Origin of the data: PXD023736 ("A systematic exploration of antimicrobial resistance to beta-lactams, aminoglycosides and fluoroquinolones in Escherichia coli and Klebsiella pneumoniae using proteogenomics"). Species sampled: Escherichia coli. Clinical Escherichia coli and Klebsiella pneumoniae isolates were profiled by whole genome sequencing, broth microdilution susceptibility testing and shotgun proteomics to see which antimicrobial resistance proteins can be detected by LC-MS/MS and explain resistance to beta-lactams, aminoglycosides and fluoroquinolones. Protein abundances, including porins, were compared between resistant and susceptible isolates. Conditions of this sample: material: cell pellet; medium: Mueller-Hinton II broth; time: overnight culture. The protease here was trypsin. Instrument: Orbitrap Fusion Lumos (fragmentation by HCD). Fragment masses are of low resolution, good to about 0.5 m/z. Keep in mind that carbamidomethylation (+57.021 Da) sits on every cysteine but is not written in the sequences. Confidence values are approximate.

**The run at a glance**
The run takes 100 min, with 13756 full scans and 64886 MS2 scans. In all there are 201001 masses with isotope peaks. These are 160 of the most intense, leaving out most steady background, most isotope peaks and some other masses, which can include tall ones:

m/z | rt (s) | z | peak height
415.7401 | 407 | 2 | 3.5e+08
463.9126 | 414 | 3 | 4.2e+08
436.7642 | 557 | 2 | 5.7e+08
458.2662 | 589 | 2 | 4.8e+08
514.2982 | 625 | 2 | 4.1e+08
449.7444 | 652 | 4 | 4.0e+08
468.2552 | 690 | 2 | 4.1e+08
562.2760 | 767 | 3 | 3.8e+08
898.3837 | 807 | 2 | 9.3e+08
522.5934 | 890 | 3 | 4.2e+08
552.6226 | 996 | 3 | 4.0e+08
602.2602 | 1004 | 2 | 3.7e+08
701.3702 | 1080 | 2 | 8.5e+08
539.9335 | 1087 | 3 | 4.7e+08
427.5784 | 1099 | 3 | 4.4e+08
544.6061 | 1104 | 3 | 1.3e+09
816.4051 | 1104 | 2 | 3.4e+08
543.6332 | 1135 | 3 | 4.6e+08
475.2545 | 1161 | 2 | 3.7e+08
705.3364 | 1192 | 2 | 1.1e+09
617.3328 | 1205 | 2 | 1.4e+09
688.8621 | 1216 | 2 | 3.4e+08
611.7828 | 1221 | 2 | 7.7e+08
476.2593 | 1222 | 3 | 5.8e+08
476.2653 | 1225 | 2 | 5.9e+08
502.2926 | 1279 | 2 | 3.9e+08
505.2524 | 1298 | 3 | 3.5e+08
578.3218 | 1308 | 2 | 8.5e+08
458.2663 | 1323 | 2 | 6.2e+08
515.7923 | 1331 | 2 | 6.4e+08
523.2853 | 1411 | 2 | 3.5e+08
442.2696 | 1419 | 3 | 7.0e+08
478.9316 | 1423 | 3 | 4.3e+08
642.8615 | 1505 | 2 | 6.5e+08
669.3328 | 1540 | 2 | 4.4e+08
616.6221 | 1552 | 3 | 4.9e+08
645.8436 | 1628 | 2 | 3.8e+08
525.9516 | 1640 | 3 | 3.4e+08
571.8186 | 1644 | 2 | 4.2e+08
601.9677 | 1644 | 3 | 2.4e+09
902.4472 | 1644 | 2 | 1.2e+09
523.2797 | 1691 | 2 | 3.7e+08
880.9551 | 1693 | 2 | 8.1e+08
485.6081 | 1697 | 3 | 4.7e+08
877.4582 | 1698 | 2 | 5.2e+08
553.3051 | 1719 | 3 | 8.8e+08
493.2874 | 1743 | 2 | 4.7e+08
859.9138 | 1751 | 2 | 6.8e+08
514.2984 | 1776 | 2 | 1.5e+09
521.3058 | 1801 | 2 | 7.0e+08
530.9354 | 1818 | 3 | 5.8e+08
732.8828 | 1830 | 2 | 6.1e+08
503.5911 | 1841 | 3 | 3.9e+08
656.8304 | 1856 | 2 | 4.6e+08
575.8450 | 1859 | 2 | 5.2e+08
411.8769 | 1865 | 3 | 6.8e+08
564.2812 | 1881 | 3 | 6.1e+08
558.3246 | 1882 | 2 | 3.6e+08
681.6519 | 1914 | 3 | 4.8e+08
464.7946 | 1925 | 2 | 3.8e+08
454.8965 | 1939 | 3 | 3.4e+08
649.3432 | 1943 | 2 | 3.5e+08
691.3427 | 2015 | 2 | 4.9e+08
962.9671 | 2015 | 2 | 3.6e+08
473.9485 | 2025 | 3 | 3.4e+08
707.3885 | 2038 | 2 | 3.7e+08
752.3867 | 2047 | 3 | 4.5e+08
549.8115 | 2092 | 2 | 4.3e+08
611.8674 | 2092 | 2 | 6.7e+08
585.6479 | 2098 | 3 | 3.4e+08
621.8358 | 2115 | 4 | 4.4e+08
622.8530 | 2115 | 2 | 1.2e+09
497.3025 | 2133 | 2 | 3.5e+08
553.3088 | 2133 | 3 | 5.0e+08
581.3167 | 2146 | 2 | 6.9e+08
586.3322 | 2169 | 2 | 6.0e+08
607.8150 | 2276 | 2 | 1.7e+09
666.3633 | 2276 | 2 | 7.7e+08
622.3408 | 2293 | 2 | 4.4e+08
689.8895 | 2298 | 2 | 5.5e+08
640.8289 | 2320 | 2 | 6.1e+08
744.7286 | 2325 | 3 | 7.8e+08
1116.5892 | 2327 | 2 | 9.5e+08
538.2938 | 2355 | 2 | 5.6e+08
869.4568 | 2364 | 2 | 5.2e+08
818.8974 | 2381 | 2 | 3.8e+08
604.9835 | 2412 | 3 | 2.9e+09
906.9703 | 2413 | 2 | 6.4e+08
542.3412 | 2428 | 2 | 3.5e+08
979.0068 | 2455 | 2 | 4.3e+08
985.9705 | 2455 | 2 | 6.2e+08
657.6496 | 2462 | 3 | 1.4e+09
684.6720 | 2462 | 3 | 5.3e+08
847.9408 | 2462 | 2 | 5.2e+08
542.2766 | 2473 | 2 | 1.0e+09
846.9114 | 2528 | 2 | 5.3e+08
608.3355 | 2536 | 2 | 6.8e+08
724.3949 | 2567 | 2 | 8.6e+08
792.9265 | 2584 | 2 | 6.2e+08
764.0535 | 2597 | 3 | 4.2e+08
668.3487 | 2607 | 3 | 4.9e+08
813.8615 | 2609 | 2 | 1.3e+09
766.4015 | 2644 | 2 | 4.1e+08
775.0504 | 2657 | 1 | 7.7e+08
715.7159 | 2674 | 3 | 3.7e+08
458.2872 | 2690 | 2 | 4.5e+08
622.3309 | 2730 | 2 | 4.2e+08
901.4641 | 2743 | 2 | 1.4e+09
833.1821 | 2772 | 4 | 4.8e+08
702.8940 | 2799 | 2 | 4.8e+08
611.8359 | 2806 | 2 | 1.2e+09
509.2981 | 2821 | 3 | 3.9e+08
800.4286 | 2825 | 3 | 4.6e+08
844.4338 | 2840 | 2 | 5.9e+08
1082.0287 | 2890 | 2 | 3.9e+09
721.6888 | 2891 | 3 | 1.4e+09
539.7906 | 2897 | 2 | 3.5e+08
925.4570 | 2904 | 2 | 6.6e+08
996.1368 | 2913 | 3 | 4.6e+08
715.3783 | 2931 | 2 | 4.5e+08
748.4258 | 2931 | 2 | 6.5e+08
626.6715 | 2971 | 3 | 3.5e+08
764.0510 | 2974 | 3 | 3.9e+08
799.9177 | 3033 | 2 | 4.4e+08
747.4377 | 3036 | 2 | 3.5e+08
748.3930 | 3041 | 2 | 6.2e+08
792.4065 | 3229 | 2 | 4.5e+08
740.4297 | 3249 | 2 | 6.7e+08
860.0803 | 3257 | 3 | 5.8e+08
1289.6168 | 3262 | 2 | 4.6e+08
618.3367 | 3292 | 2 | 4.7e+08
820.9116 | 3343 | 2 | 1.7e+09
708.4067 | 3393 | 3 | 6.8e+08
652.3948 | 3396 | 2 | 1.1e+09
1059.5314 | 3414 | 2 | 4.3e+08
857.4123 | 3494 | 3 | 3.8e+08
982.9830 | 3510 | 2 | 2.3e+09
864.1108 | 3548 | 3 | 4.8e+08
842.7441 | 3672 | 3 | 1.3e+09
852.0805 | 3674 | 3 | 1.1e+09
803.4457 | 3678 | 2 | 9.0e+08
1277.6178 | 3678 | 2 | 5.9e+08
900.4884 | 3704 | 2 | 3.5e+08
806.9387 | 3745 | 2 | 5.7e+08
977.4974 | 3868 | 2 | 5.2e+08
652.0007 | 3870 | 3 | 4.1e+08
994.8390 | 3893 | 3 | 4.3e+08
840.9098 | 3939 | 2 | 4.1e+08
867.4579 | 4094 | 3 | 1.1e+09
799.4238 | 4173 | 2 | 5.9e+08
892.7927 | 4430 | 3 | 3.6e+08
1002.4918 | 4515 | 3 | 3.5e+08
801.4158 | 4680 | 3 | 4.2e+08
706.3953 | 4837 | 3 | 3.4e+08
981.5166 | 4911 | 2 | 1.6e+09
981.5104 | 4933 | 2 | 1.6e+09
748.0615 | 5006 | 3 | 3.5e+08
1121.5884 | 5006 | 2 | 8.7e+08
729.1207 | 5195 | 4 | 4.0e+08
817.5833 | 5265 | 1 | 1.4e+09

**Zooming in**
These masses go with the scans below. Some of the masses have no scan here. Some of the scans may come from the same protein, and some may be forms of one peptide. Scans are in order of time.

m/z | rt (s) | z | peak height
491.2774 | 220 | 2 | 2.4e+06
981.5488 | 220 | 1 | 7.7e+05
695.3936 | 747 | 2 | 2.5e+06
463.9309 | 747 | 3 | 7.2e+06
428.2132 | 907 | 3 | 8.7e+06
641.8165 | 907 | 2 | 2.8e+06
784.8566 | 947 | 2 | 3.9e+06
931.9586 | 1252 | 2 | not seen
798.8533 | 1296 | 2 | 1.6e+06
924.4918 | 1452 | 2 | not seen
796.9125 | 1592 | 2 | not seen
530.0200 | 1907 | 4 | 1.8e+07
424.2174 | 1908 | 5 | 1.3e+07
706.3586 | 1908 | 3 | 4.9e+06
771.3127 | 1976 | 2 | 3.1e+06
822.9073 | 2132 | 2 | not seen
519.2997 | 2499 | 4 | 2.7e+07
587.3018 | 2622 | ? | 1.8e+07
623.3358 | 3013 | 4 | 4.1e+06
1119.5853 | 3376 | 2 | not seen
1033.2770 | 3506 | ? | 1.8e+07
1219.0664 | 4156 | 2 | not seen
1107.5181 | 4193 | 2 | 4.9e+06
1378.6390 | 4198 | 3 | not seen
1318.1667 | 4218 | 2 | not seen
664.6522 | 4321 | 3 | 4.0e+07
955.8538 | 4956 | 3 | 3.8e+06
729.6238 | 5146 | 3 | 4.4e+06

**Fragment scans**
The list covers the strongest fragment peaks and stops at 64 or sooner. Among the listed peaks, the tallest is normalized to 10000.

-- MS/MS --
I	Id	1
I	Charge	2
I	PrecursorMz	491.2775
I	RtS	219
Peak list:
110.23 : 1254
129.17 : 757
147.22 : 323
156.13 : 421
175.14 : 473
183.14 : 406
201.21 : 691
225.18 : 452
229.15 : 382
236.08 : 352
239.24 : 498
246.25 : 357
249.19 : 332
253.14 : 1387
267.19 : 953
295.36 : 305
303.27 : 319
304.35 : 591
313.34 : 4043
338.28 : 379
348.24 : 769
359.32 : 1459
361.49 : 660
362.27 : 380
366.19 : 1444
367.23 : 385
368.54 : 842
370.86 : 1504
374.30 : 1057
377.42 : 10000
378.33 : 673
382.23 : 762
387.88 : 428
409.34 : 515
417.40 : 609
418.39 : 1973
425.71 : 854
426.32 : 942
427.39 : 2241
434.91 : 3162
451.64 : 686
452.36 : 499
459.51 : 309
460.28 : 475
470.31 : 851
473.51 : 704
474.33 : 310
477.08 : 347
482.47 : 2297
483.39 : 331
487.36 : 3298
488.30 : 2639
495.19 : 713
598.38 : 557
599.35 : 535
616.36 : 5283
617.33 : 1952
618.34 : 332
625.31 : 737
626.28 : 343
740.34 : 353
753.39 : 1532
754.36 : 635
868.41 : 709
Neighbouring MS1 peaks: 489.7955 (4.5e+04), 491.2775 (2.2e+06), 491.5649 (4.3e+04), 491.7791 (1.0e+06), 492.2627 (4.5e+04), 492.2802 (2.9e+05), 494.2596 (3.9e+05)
Peptide call: LDHEIARK
Match probability: 0.99
Marked peaks:
ion	m/z
H immonium	110.23
y1-H2O	129.17
y1	147.22
a2	201.21
b2	229.15
y2	303.27
a3	338.28
b3-H2O	348.24
b3	366.19
b3 iso1	367.23
y3	374.30
y6^2+	377.42
b7^2+	418.39
y7-H2O^2+	425.71
y7^2+	434.91
y4-NH3	470.31
p-H2O^2+	482.47
y4	487.36
b4	495.19
y5-H2O	598.38
y5	616.36
y5 iso1	617.33
y6	753.39
y6 iso1	754.36
y7	868.41

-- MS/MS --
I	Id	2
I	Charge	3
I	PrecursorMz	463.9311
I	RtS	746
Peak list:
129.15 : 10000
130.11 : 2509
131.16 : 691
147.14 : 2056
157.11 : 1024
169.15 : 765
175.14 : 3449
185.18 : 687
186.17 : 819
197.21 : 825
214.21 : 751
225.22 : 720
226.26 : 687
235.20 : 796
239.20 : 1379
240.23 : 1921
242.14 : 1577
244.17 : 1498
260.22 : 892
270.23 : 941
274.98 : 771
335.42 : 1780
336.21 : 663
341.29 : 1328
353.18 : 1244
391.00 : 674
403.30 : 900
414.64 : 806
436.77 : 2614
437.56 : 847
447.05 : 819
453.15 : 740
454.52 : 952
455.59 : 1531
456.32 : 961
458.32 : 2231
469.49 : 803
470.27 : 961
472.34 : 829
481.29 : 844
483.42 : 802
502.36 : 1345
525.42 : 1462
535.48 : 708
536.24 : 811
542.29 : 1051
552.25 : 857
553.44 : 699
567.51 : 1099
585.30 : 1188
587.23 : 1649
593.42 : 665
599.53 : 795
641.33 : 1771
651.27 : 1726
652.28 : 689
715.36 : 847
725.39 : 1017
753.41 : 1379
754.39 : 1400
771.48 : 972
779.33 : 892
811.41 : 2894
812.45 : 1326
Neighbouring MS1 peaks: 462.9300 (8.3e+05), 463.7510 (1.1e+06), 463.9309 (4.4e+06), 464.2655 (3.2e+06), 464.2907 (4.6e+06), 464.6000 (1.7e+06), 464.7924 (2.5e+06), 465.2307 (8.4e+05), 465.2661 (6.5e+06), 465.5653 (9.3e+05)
Peptide call: QKLQLKDEM(ox)LK
Match probability: 0.99
Marked peaks:
ion	m/z
y1-H2O or b2^2+	129.15
y1	147.14
b2-H2O	239.20
y2-H2O	242.14
y2	260.22
b3-NH3	353.18
y7^2+	447.05
b4-NH3	481.29
y4	536.24
y9^2+	567.51
b5-H2O	593.42
y5	651.27
y5 iso1	652.28
y6	779.33

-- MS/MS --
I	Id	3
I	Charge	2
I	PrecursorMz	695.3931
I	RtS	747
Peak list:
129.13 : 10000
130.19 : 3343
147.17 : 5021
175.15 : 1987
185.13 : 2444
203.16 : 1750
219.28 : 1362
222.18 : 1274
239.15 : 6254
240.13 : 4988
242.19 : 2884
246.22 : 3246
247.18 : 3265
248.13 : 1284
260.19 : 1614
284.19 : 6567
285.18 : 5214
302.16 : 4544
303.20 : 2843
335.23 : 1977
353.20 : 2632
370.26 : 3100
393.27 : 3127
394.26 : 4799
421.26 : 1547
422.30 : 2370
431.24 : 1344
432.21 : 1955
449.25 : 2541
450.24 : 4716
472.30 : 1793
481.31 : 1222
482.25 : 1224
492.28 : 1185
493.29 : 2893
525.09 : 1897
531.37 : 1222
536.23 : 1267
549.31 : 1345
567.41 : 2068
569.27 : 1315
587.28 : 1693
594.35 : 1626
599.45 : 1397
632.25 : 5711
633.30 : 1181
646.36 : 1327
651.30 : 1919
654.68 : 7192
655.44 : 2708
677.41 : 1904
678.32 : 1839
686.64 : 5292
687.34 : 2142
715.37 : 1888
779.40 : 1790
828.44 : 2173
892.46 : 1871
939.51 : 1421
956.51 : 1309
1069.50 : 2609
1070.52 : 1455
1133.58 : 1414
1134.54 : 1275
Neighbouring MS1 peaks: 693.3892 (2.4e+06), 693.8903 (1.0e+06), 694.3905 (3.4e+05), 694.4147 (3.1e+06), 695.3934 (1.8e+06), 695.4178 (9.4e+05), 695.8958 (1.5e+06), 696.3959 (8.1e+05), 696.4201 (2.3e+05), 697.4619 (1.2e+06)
The same neutral mass as scan 2, at another charge and at about the same time. Recurring here: that scan's y1, y2, y4, y5, y6 and y9^2+.
Peptide call: QKLQLKDEM(ox)LK
Match probability: 0.99
Marked peaks:
ion	m/z
y1-H2O	129.13
y1	147.17
b2-H2O	239.15
y2-H2O	242.19
y2	260.19
b3-NH3	353.20
b3	370.26
b4-NH3	481.31
y4	536.23
y9^2+	567.41
b5-NH3	594.35
y5	651.30
p-H2O^2+	686.64
y6	779.40
y7	892.46
y9	1133.58
y9 iso1	1134.54

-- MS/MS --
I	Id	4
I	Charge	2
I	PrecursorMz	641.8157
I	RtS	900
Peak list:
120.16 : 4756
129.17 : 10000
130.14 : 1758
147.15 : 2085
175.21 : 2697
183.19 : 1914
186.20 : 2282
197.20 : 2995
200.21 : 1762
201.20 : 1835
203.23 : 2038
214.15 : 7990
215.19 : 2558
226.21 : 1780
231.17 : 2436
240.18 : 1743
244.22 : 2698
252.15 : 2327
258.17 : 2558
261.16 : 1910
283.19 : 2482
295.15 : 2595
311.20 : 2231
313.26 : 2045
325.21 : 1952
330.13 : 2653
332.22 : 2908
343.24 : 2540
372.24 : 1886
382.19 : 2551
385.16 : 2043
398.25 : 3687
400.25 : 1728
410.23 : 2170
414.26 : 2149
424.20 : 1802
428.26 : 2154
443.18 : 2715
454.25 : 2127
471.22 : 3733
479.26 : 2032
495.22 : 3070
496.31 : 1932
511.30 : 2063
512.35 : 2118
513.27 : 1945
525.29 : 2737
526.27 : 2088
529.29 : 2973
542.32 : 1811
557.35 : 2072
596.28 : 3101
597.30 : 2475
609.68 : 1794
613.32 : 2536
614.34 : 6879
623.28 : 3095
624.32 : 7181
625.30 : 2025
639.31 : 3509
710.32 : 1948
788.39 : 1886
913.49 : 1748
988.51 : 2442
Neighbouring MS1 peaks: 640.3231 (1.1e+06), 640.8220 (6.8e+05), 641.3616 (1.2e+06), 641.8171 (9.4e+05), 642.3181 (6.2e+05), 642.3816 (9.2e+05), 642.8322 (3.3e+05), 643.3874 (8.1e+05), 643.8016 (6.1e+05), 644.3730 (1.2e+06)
Peptide call: FM(ox)SLFDKHNK
Match probability: 0.99
Marked peaks:
ion	m/z
y1-H2O	129.17
y1	147.15
y2-NH3	244.22
y2	261.16
b2	295.15
b3	382.19
y3	398.25
b4	495.22
b5-H2O or y5-NH3	624.32
y6	788.39
y8	988.51

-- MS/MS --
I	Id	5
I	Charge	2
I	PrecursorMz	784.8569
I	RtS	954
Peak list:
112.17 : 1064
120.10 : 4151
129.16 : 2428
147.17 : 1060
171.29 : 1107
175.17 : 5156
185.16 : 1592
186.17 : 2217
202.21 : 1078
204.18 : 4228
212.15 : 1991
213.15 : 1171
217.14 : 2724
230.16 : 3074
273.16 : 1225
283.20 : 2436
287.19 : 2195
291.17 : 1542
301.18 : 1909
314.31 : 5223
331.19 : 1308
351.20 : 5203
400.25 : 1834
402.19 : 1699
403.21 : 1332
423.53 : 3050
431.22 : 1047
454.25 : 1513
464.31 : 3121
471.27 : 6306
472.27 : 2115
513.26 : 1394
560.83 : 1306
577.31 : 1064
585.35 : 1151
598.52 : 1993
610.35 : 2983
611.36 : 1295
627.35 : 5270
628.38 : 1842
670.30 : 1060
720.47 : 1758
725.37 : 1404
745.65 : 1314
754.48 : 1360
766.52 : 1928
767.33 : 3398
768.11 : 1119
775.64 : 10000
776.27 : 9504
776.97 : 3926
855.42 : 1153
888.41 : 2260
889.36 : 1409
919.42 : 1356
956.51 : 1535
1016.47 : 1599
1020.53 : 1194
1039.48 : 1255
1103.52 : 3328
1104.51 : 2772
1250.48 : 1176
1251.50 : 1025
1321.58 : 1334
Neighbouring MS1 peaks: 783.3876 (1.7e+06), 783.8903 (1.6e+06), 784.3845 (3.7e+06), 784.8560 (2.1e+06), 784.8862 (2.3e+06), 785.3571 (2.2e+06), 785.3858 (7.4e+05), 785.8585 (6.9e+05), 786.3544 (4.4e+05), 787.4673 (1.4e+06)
Peptide call: TDGQM(ox)TNNNLLM(ox)GK
Match probability: 0.99
Marked peaks:
ion	m/z
y1-H2O	129.16
y1	147.17
y2-H2O	186.17
y2	204.18
b2	217.14
y3	351.20
b4	402.19
y4	464.31
y5	577.31
p-H2O^2+	775.64
y8	919.42
y9	1020.53

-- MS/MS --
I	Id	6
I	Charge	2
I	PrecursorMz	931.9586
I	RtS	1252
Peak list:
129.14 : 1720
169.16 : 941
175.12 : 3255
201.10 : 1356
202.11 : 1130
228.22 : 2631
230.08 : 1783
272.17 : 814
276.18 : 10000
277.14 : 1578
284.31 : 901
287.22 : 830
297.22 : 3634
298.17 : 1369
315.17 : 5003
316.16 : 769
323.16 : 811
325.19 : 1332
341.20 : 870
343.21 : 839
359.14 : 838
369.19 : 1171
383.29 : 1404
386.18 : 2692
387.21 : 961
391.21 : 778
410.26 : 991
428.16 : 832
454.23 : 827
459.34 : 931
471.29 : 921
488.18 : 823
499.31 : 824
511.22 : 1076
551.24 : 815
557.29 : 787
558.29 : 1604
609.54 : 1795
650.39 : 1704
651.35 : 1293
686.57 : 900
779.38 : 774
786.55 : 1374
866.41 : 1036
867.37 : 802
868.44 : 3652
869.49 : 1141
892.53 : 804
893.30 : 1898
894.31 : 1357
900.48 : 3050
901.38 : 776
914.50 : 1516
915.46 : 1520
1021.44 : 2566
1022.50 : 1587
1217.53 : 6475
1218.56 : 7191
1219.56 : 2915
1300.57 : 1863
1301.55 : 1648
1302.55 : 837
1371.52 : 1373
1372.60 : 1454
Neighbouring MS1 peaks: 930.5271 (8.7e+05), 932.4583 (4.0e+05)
Peptide call: INSLAM(ox)PVKNEVCDTR
Match probability: 0.99
Marked peaks:
ion	m/z
y1	175.12
b2	228.22
y2	276.18
a3	287.22
b3-H2O	297.22
b3	315.17
y3	391.21
b4-H2O	410.26
b4	428.16
a5	471.29
b5	499.31
y8^2+	511.22
y4	551.24
y10^2+	609.54
y5	650.39
y6	779.38
y7	893.30
y7 iso1	894.31
y8	1021.44
y8 iso1	1022.50
y10	1217.53

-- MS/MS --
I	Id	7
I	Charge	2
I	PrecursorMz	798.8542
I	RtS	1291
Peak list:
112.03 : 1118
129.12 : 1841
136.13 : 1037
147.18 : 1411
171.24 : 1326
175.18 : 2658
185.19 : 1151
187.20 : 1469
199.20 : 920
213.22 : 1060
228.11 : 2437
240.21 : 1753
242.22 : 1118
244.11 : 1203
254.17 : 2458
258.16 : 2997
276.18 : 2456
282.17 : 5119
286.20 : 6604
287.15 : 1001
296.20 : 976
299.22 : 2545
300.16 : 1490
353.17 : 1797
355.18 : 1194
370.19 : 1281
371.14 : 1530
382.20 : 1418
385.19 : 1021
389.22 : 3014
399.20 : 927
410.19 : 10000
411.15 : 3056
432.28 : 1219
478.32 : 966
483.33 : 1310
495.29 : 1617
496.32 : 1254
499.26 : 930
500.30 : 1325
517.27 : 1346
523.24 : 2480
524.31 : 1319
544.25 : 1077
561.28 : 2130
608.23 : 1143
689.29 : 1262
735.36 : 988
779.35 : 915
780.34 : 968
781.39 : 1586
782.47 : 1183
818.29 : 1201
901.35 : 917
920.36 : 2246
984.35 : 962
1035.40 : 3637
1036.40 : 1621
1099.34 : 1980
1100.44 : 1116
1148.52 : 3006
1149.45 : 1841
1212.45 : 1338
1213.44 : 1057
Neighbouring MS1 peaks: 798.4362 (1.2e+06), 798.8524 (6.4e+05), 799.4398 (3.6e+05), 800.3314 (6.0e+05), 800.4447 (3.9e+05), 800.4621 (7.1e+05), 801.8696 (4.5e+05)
Peptide call: ADVVLDCTDNM(ox)ATR
Match probability: 0.99
Marked peaks:
ion	m/z
y1	175.18
b2	187.20
a3 or y2-H2O	258.16
y2	276.18
b3	286.20
b4	385.19
y5	608.23
y8	984.35
y9	1099.34
y9 iso1	1100.44
y10	1212.45
y10 iso1	1213.44

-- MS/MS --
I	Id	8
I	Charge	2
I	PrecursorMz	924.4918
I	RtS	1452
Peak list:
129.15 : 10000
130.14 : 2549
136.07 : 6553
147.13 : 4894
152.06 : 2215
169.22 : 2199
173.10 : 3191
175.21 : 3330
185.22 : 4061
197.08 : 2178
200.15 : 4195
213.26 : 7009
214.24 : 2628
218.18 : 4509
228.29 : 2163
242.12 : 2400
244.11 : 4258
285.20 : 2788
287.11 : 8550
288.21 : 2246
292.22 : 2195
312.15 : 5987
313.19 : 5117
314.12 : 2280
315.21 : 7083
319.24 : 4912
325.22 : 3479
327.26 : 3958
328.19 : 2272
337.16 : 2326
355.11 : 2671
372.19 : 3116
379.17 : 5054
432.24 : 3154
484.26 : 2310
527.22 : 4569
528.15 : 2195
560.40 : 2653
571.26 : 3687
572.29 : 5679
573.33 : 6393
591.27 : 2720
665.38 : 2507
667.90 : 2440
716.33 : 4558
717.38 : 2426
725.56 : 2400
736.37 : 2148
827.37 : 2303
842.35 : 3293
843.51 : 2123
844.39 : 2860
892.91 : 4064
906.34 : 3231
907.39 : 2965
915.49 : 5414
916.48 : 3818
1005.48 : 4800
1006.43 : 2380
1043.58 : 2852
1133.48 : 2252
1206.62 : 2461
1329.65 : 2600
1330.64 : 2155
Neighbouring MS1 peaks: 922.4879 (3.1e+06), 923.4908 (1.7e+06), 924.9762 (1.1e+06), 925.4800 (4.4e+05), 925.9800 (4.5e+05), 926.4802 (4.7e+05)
Peptide call: no reliable match

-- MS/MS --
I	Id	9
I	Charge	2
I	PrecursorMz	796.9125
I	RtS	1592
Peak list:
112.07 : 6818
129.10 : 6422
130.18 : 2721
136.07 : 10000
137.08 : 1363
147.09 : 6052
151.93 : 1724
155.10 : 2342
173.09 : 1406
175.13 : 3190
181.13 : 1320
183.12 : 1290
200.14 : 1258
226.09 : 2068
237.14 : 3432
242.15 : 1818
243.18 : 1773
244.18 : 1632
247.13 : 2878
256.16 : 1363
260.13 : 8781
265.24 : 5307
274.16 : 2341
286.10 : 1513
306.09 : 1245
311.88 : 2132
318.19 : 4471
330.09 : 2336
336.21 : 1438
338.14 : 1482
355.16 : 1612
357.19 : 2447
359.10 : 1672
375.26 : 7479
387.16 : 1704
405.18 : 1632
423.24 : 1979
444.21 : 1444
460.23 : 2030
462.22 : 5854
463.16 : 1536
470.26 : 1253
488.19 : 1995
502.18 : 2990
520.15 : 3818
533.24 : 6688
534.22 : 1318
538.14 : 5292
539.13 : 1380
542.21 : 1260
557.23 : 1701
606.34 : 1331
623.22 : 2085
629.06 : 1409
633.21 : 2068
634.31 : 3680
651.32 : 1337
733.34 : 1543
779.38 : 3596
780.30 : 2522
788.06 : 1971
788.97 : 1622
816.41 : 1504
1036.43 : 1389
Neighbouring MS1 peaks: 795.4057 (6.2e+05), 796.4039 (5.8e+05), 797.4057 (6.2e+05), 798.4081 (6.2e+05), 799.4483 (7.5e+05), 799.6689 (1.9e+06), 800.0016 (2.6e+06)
Peptide call: no confident match

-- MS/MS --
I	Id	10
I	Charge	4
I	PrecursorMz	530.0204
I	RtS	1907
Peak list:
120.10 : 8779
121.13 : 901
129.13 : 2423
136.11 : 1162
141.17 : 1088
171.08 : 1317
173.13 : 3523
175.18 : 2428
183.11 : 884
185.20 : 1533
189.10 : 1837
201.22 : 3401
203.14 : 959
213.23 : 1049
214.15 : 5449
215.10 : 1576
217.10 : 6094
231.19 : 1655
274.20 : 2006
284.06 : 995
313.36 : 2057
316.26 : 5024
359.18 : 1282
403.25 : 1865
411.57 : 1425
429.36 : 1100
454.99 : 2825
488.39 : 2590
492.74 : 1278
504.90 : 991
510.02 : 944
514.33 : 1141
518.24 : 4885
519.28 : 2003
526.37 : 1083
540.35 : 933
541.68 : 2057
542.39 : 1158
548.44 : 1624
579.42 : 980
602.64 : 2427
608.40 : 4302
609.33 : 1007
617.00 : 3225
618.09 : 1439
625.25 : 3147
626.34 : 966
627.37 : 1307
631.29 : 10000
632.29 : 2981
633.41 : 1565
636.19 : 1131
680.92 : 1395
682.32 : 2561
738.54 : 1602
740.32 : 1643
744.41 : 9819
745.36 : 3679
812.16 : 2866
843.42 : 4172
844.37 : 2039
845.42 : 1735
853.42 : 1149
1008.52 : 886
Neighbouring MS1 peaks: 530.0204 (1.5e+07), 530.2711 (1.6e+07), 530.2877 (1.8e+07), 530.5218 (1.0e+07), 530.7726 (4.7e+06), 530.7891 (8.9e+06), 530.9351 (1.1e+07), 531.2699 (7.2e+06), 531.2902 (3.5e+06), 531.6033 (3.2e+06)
Peptide call: FM(ox)SLFDKHNKLDHEIAR
Match probability: 0.99
Marked peaks:
ion	m/z
F immonium	120.10
y1	175.18
y5^2+	313.36
y3	359.18
y4	488.39
y9^2+	548.44
y10^2+	617.00
y5	625.25
y5 iso1	626.34
y6	740.32
y13^2+	812.16
y7	853.42

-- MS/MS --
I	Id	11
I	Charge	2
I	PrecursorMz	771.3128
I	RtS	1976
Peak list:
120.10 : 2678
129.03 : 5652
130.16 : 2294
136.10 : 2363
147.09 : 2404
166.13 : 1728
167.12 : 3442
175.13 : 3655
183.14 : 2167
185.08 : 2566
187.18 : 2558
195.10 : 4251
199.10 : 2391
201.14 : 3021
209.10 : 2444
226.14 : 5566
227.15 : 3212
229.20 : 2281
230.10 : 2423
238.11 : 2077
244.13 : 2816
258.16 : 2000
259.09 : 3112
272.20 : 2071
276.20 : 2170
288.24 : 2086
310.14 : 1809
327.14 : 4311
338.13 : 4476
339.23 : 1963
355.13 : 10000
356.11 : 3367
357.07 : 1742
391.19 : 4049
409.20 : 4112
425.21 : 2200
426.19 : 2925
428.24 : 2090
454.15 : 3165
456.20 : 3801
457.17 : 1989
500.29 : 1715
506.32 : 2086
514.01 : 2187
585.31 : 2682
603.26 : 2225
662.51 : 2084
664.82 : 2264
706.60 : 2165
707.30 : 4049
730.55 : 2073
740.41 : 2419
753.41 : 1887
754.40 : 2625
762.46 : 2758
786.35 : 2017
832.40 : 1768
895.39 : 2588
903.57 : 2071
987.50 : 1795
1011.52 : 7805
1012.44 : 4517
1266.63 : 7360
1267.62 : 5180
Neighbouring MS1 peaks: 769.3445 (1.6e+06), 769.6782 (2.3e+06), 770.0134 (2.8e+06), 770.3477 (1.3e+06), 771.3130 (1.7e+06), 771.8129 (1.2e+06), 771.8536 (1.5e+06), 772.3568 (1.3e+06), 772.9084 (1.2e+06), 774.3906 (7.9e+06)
Peptide call: (pyro)-QNEVENLEM(ox)HNEG
Match probability: 0.90
Marked peaks:
ion	m/z
b2-NH3	209.10
b2	226.14
a3	327.14
b3-NH3	338.13
b3	355.13
b3 iso1	356.11
a4	426.19
b4	454.15
y4	456.20
y5-H2O or y10-H2O^2+	585.31
y5	603.26
p-H2O^2+	762.46

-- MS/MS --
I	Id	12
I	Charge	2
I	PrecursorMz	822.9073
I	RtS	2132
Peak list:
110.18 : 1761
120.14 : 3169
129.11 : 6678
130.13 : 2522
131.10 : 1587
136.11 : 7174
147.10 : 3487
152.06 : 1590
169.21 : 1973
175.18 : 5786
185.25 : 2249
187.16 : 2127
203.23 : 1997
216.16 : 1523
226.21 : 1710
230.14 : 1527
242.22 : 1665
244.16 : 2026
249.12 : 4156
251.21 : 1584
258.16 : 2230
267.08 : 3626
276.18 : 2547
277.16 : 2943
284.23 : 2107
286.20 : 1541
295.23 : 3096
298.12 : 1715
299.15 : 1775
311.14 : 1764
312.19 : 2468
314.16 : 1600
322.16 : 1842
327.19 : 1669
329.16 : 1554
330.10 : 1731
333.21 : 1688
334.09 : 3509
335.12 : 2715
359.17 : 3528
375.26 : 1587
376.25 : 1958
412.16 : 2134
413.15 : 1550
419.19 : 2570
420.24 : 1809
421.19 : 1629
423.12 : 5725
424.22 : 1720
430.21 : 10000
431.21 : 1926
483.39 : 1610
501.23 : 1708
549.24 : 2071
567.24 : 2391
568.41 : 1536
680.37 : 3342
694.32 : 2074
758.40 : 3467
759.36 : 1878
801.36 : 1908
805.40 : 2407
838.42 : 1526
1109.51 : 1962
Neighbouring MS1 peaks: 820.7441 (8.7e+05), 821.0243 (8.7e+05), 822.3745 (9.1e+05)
Peptide call: M(ox)FQLSVQDIHPGEK
Match probability: 0.99
Marked peaks:
ion	m/z
H immonium	110.18
F immonium	120.14
y1-H2O	129.11
y1	147.10
y2-H2O	258.16
a2	267.08
y2	276.18
b2-H2O	277.16
b2	295.23
y3	333.21
b3	423.12
b3 iso1	424.22
y4	430.21
y4 iso1	431.21
y5-H2O	549.24
y5	567.24
y6	680.37
a6	694.32
y10	1109.51

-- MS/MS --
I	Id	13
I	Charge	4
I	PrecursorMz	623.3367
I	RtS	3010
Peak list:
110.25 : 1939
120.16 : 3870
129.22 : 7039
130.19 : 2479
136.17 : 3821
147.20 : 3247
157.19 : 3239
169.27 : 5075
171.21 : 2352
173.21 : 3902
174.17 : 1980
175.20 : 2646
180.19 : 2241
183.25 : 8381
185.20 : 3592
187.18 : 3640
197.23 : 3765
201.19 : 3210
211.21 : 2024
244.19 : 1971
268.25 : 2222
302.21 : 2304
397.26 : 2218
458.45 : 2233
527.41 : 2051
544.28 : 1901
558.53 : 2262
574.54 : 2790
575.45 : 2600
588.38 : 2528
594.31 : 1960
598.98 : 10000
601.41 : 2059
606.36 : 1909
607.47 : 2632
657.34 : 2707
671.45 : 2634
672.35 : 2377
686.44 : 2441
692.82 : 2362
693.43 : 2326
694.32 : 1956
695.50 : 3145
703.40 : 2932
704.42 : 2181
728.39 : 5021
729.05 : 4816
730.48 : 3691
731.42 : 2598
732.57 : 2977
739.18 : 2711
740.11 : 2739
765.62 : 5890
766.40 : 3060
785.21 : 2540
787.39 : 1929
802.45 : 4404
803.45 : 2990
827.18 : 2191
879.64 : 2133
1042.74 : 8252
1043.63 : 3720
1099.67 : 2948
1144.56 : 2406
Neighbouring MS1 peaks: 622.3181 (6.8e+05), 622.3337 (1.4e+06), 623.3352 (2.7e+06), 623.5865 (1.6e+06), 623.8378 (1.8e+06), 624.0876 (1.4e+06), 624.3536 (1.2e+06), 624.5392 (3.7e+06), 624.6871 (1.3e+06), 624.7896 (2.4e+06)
Peptide call: VPPIGITDRGELVLDKDQFSYK
Match probability: 0.90
Marked peaks:
ion	m/z
F immonium	120.16
y1-H2O	129.22
Y immonium	136.17
y1	147.20
a2	169.27
b2	197.23
y3	397.26
y7^2+	458.45
y4	544.28
y18^3+	695.50
y20^3+	765.62
y6	787.39
y18^2+	1042.74

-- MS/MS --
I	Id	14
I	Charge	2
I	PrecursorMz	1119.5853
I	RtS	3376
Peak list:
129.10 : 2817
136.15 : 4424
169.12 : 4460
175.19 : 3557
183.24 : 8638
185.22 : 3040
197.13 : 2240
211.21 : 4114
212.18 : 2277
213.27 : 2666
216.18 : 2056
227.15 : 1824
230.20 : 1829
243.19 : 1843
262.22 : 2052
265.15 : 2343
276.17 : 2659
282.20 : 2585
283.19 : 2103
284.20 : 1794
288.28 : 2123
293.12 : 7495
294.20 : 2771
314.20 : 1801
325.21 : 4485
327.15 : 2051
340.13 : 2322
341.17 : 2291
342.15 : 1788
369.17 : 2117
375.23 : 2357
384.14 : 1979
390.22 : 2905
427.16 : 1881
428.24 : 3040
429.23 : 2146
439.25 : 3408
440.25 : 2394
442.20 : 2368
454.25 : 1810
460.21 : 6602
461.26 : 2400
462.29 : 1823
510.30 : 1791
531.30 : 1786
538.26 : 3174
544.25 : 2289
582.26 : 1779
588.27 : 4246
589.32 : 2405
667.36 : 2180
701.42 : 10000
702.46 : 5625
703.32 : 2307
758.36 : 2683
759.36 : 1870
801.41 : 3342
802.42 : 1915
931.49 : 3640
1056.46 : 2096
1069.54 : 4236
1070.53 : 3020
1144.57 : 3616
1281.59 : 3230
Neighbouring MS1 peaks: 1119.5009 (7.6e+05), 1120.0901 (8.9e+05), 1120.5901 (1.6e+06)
Peptide call: YEPIPVQNVEPTLGIGAPTDK
Match probability: 0.90
Marked peaks:
ion	m/z
y1-H2O	129.10
y2	262.22
a2	265.15
b2	293.12
b3	390.22
y4-H2O	442.20
y4	460.21
y4 iso1	461.26
y5	531.30
b5-H2O	582.26
y6	588.27
y7	701.42
y7 iso1	702.46
y8	758.36
y11	1069.54
y11 iso1	1070.53

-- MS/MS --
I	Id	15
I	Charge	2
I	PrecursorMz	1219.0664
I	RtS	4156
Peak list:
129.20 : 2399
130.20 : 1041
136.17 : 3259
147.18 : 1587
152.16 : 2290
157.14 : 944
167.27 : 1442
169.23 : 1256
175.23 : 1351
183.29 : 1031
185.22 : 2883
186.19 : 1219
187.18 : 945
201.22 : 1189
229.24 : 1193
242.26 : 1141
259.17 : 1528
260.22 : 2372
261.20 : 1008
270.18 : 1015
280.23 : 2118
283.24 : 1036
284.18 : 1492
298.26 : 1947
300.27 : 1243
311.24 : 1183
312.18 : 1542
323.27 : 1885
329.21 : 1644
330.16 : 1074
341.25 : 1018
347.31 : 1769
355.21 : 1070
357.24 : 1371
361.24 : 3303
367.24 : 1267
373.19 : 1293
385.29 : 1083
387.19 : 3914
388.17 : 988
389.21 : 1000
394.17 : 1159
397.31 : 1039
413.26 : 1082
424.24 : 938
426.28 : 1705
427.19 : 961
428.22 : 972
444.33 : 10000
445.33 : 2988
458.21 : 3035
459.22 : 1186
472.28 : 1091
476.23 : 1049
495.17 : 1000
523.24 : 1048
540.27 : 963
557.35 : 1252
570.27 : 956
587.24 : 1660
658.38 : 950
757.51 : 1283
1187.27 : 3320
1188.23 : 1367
Peptide call: (pyro)-QM(ox)QAECTFTNHAFDSLIPSLK
Match probability: 0.99
Marked peaks:
ion	m/z
y1-H2O	129.20
y1	147.18
y2-H2O	242.26
b2	259.17
y2	260.22
y3	347.31
b3	387.19
b3 iso1	388.17
y4-H2O	426.28
y4	444.33
y4 iso1	445.33
b4	458.21
b4 iso1	459.22
y5	557.35
b5-NH3	570.27
b5	587.24
y7	757.51

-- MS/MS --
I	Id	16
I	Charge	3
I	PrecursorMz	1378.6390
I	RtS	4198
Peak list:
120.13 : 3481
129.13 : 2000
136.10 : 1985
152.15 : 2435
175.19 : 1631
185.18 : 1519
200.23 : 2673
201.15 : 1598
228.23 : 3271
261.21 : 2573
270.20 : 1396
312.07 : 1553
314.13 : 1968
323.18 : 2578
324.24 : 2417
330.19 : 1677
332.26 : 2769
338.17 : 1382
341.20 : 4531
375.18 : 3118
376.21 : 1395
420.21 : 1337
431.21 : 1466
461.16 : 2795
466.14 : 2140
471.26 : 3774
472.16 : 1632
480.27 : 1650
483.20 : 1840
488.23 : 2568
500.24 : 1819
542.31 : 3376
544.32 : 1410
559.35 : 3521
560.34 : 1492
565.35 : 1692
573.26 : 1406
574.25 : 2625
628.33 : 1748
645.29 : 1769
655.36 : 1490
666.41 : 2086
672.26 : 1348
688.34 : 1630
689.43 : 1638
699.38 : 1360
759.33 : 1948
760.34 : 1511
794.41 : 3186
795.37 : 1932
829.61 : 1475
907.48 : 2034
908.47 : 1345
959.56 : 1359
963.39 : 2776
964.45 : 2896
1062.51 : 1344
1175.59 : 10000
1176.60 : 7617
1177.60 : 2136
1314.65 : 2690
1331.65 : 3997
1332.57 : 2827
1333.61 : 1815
Peptide call: unassigned

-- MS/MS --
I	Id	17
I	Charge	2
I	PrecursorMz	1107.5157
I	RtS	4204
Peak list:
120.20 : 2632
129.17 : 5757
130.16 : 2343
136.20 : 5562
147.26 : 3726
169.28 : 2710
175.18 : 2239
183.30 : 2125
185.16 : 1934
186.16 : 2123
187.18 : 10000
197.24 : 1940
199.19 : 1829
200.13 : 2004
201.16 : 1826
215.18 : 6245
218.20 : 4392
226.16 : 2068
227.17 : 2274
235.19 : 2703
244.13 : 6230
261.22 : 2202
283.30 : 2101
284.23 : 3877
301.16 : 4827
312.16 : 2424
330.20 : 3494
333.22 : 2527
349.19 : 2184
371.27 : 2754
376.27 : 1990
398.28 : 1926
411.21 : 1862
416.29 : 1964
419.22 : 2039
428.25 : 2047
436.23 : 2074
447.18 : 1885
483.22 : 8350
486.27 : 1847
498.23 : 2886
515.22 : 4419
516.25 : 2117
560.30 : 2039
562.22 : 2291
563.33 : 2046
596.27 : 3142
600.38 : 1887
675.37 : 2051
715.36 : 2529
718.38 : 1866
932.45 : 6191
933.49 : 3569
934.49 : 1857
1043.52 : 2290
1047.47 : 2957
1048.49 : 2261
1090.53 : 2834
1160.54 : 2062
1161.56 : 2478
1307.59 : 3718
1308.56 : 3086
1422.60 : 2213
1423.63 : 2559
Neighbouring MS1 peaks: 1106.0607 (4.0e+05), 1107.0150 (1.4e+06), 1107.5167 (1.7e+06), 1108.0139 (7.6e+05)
Peptide call: DVDQGYLDFLDTLRNDDAK as its M+1 isotope
Match probability: 0.45
Other possibilities: DVDQ(deam)GYLDFLDTLRNDDAK [0.35]
Marked peaks for the leading candidate:
ion	m/z
F immonium	120.20
y1-H2O	129.17
Y immonium	136.20
y1	147.26
a2	187.18
b2-H2O	197.24
y2-H2O	200.13
b2	215.18
y2	218.20
b3-H2O	312.16
b3	330.20
y3	333.22
b5-NH3	498.23
b5	515.22
y5	562.22
y6	718.38
y8	932.45
y8 iso1	933.49
y9	1047.47
y9 iso1	1048.49
y10	1160.54
y11	1307.59
y11 iso1	1308.56
y12	1422.60

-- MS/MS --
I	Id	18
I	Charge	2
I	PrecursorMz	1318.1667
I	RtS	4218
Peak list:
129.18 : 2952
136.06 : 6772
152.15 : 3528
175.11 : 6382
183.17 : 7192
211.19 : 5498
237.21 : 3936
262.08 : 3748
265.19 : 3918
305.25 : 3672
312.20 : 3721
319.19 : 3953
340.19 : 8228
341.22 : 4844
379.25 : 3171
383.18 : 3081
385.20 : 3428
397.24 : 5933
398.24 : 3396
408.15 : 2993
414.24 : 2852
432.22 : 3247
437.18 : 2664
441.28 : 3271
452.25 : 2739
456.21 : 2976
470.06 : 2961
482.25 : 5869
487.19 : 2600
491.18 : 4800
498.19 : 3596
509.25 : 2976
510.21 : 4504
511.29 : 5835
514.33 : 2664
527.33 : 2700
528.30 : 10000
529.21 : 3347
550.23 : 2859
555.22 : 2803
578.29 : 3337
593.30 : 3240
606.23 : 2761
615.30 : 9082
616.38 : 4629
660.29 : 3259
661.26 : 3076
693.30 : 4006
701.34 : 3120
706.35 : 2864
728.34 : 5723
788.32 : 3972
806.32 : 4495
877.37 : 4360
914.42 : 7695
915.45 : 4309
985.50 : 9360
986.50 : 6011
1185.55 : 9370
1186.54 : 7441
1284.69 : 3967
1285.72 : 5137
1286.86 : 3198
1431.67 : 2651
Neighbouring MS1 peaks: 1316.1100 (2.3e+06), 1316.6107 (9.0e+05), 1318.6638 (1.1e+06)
Peptide call: YTPLEGLTNSQFVSIAGEISPQQR
Match probability: 0.90
Marked peaks:
ion	m/z
y1	175.11
a2	237.21
b2	265.19
y3-NH3	414.24
y4-H2O	510.21
y4	528.30
y4 iso1	529.21
y5	615.30
y5 iso1	616.38
y6	728.34
y8	914.42
y8 iso1	915.45
y9	985.50
y9 iso1	986.50
y11	1185.55
y11 iso1	1186.54
y12	1284.69
y13	1431.67

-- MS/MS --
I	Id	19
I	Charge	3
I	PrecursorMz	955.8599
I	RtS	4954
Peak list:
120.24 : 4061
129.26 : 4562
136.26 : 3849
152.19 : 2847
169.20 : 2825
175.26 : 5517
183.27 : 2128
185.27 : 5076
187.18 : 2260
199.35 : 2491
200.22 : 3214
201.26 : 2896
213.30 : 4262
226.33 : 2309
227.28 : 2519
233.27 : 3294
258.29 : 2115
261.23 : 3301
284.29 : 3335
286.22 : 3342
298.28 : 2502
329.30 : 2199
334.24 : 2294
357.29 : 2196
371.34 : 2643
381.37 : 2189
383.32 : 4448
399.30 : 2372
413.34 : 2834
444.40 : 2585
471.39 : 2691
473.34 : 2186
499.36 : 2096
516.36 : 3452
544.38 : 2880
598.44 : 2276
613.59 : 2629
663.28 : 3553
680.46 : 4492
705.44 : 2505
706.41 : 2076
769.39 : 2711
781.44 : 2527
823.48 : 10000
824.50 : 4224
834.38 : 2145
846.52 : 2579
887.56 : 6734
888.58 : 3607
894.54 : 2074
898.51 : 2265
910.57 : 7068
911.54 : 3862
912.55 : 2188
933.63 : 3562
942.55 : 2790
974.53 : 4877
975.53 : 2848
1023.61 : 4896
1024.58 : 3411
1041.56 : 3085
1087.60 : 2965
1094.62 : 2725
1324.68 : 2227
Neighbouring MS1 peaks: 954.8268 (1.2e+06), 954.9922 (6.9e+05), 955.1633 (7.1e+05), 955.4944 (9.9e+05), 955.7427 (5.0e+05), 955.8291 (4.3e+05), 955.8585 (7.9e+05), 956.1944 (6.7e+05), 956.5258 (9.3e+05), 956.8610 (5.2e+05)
Peptide call: VIAPYPLSTPVADIAAQALSPQGIVAM(ox)R
Match probability: 0.90
Marked peaks:
ion	m/z
Y immonium	136.26
y1	175.26
a2	185.27
b2	213.30
b3	284.29
b4	381.37
y8^2+	444.40
b5	544.38
b16-H2O^2+	781.44
b8-H2O	823.48
b8-H2O iso1	824.50
y8	887.56
y8 iso1	888.58
b9	942.55
y9	974.53
y9 iso1	975.53
y10	1087.60
b13	1324.68

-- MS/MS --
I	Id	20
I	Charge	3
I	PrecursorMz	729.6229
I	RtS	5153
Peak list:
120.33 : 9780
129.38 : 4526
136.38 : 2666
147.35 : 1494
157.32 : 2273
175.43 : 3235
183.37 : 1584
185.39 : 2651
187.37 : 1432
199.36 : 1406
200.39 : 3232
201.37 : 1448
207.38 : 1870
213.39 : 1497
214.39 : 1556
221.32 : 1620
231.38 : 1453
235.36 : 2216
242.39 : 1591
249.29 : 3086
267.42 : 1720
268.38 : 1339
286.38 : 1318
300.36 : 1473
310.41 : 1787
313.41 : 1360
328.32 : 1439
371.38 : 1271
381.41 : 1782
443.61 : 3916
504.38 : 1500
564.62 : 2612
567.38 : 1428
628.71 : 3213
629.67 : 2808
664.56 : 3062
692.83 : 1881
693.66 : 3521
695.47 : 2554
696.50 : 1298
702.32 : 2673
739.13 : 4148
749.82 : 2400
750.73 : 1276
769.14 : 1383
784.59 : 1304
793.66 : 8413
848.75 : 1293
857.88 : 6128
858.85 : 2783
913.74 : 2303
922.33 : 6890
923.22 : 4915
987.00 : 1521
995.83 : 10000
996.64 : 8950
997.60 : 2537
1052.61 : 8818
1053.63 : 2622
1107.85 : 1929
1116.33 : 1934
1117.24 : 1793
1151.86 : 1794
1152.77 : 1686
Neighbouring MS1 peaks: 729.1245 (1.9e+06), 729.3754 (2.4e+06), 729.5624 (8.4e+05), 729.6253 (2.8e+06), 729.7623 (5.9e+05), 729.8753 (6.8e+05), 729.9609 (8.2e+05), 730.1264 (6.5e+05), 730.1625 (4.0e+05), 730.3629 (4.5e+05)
Peptide call: none found

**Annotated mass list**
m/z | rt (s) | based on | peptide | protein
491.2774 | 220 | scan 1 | LDHEIARK | ydcH
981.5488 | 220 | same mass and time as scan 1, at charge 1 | LDHEIARK | ydcH
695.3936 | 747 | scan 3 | QKLQLKDEM(ox)LK | ydcH
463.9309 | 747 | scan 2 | QKLQLKDEM(ox)LK | ydcH
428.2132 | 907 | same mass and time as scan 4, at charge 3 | FM(ox)SLFDKHNK | ydcH
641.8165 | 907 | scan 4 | FM(ox)SLFDKHNK | ydcH
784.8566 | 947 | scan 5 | TDGQM(ox)TNNNLLM(ox)GK | sufD
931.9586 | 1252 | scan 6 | INSLAM(ox)PVKNEVCDTR | sufD
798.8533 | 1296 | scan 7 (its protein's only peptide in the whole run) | ADVVLDCTDNM(ox)ATR | thiF (rests on one peptide)
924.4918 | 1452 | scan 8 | unknown | -
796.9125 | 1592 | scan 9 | unknown | -
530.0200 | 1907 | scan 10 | FM(ox)SLFDKHNKLDHEIAR | ydcH
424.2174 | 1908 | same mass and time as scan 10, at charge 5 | FM(ox)SLFDKHNKLDHEIAR | ydcH
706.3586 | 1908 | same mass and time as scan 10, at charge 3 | FM(ox)SLFDKHNKLDHEIAR | ydcH
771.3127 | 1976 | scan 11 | (pyro)-QNEVENLEM(ox)HNEG | purF
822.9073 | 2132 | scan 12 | M(ox)FQLSVQDIHPGEK | fruB
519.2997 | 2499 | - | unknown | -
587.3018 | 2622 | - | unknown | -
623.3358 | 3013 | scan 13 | VPPIGITDRGELVLDKDQFSYK | ytfJ
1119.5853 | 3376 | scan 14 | YEPIPVQNVEPTLGIGAPTDK | trhP
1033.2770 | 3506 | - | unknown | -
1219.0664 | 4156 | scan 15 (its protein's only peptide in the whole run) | (pyro)-QM(ox)QAECTFTNHAFDSLIPSLK | artJ (rests on one peptide)
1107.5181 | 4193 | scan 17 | DVDQGYLDFLDTLRNDDAK as its M+1 isotope (only a guess) | purF, if the peptide is right
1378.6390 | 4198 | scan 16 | unknown | -
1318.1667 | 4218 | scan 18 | YTPLEGLTNSQFVSIAGEISPQQR | a variant or close relative of sufD
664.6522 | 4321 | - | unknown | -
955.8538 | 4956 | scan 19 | VIAPYPLSTPVADIAAQALSPQGIVAM(ox)R | hisC
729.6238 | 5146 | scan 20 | unknown | -

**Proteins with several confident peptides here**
- Scans 1, 2, 3, 4 and 10: 4 peptides of Uncharacterized protein YdcH (ydcH, P0ACW6). These scans cover residues 19-36 and 54-64 of its 74 residues.
- Scans 5, 6 and 18: 3 peptides of Iron-sulfur cluster assembly protein SufD (sufD, P77689) or of its close relatives.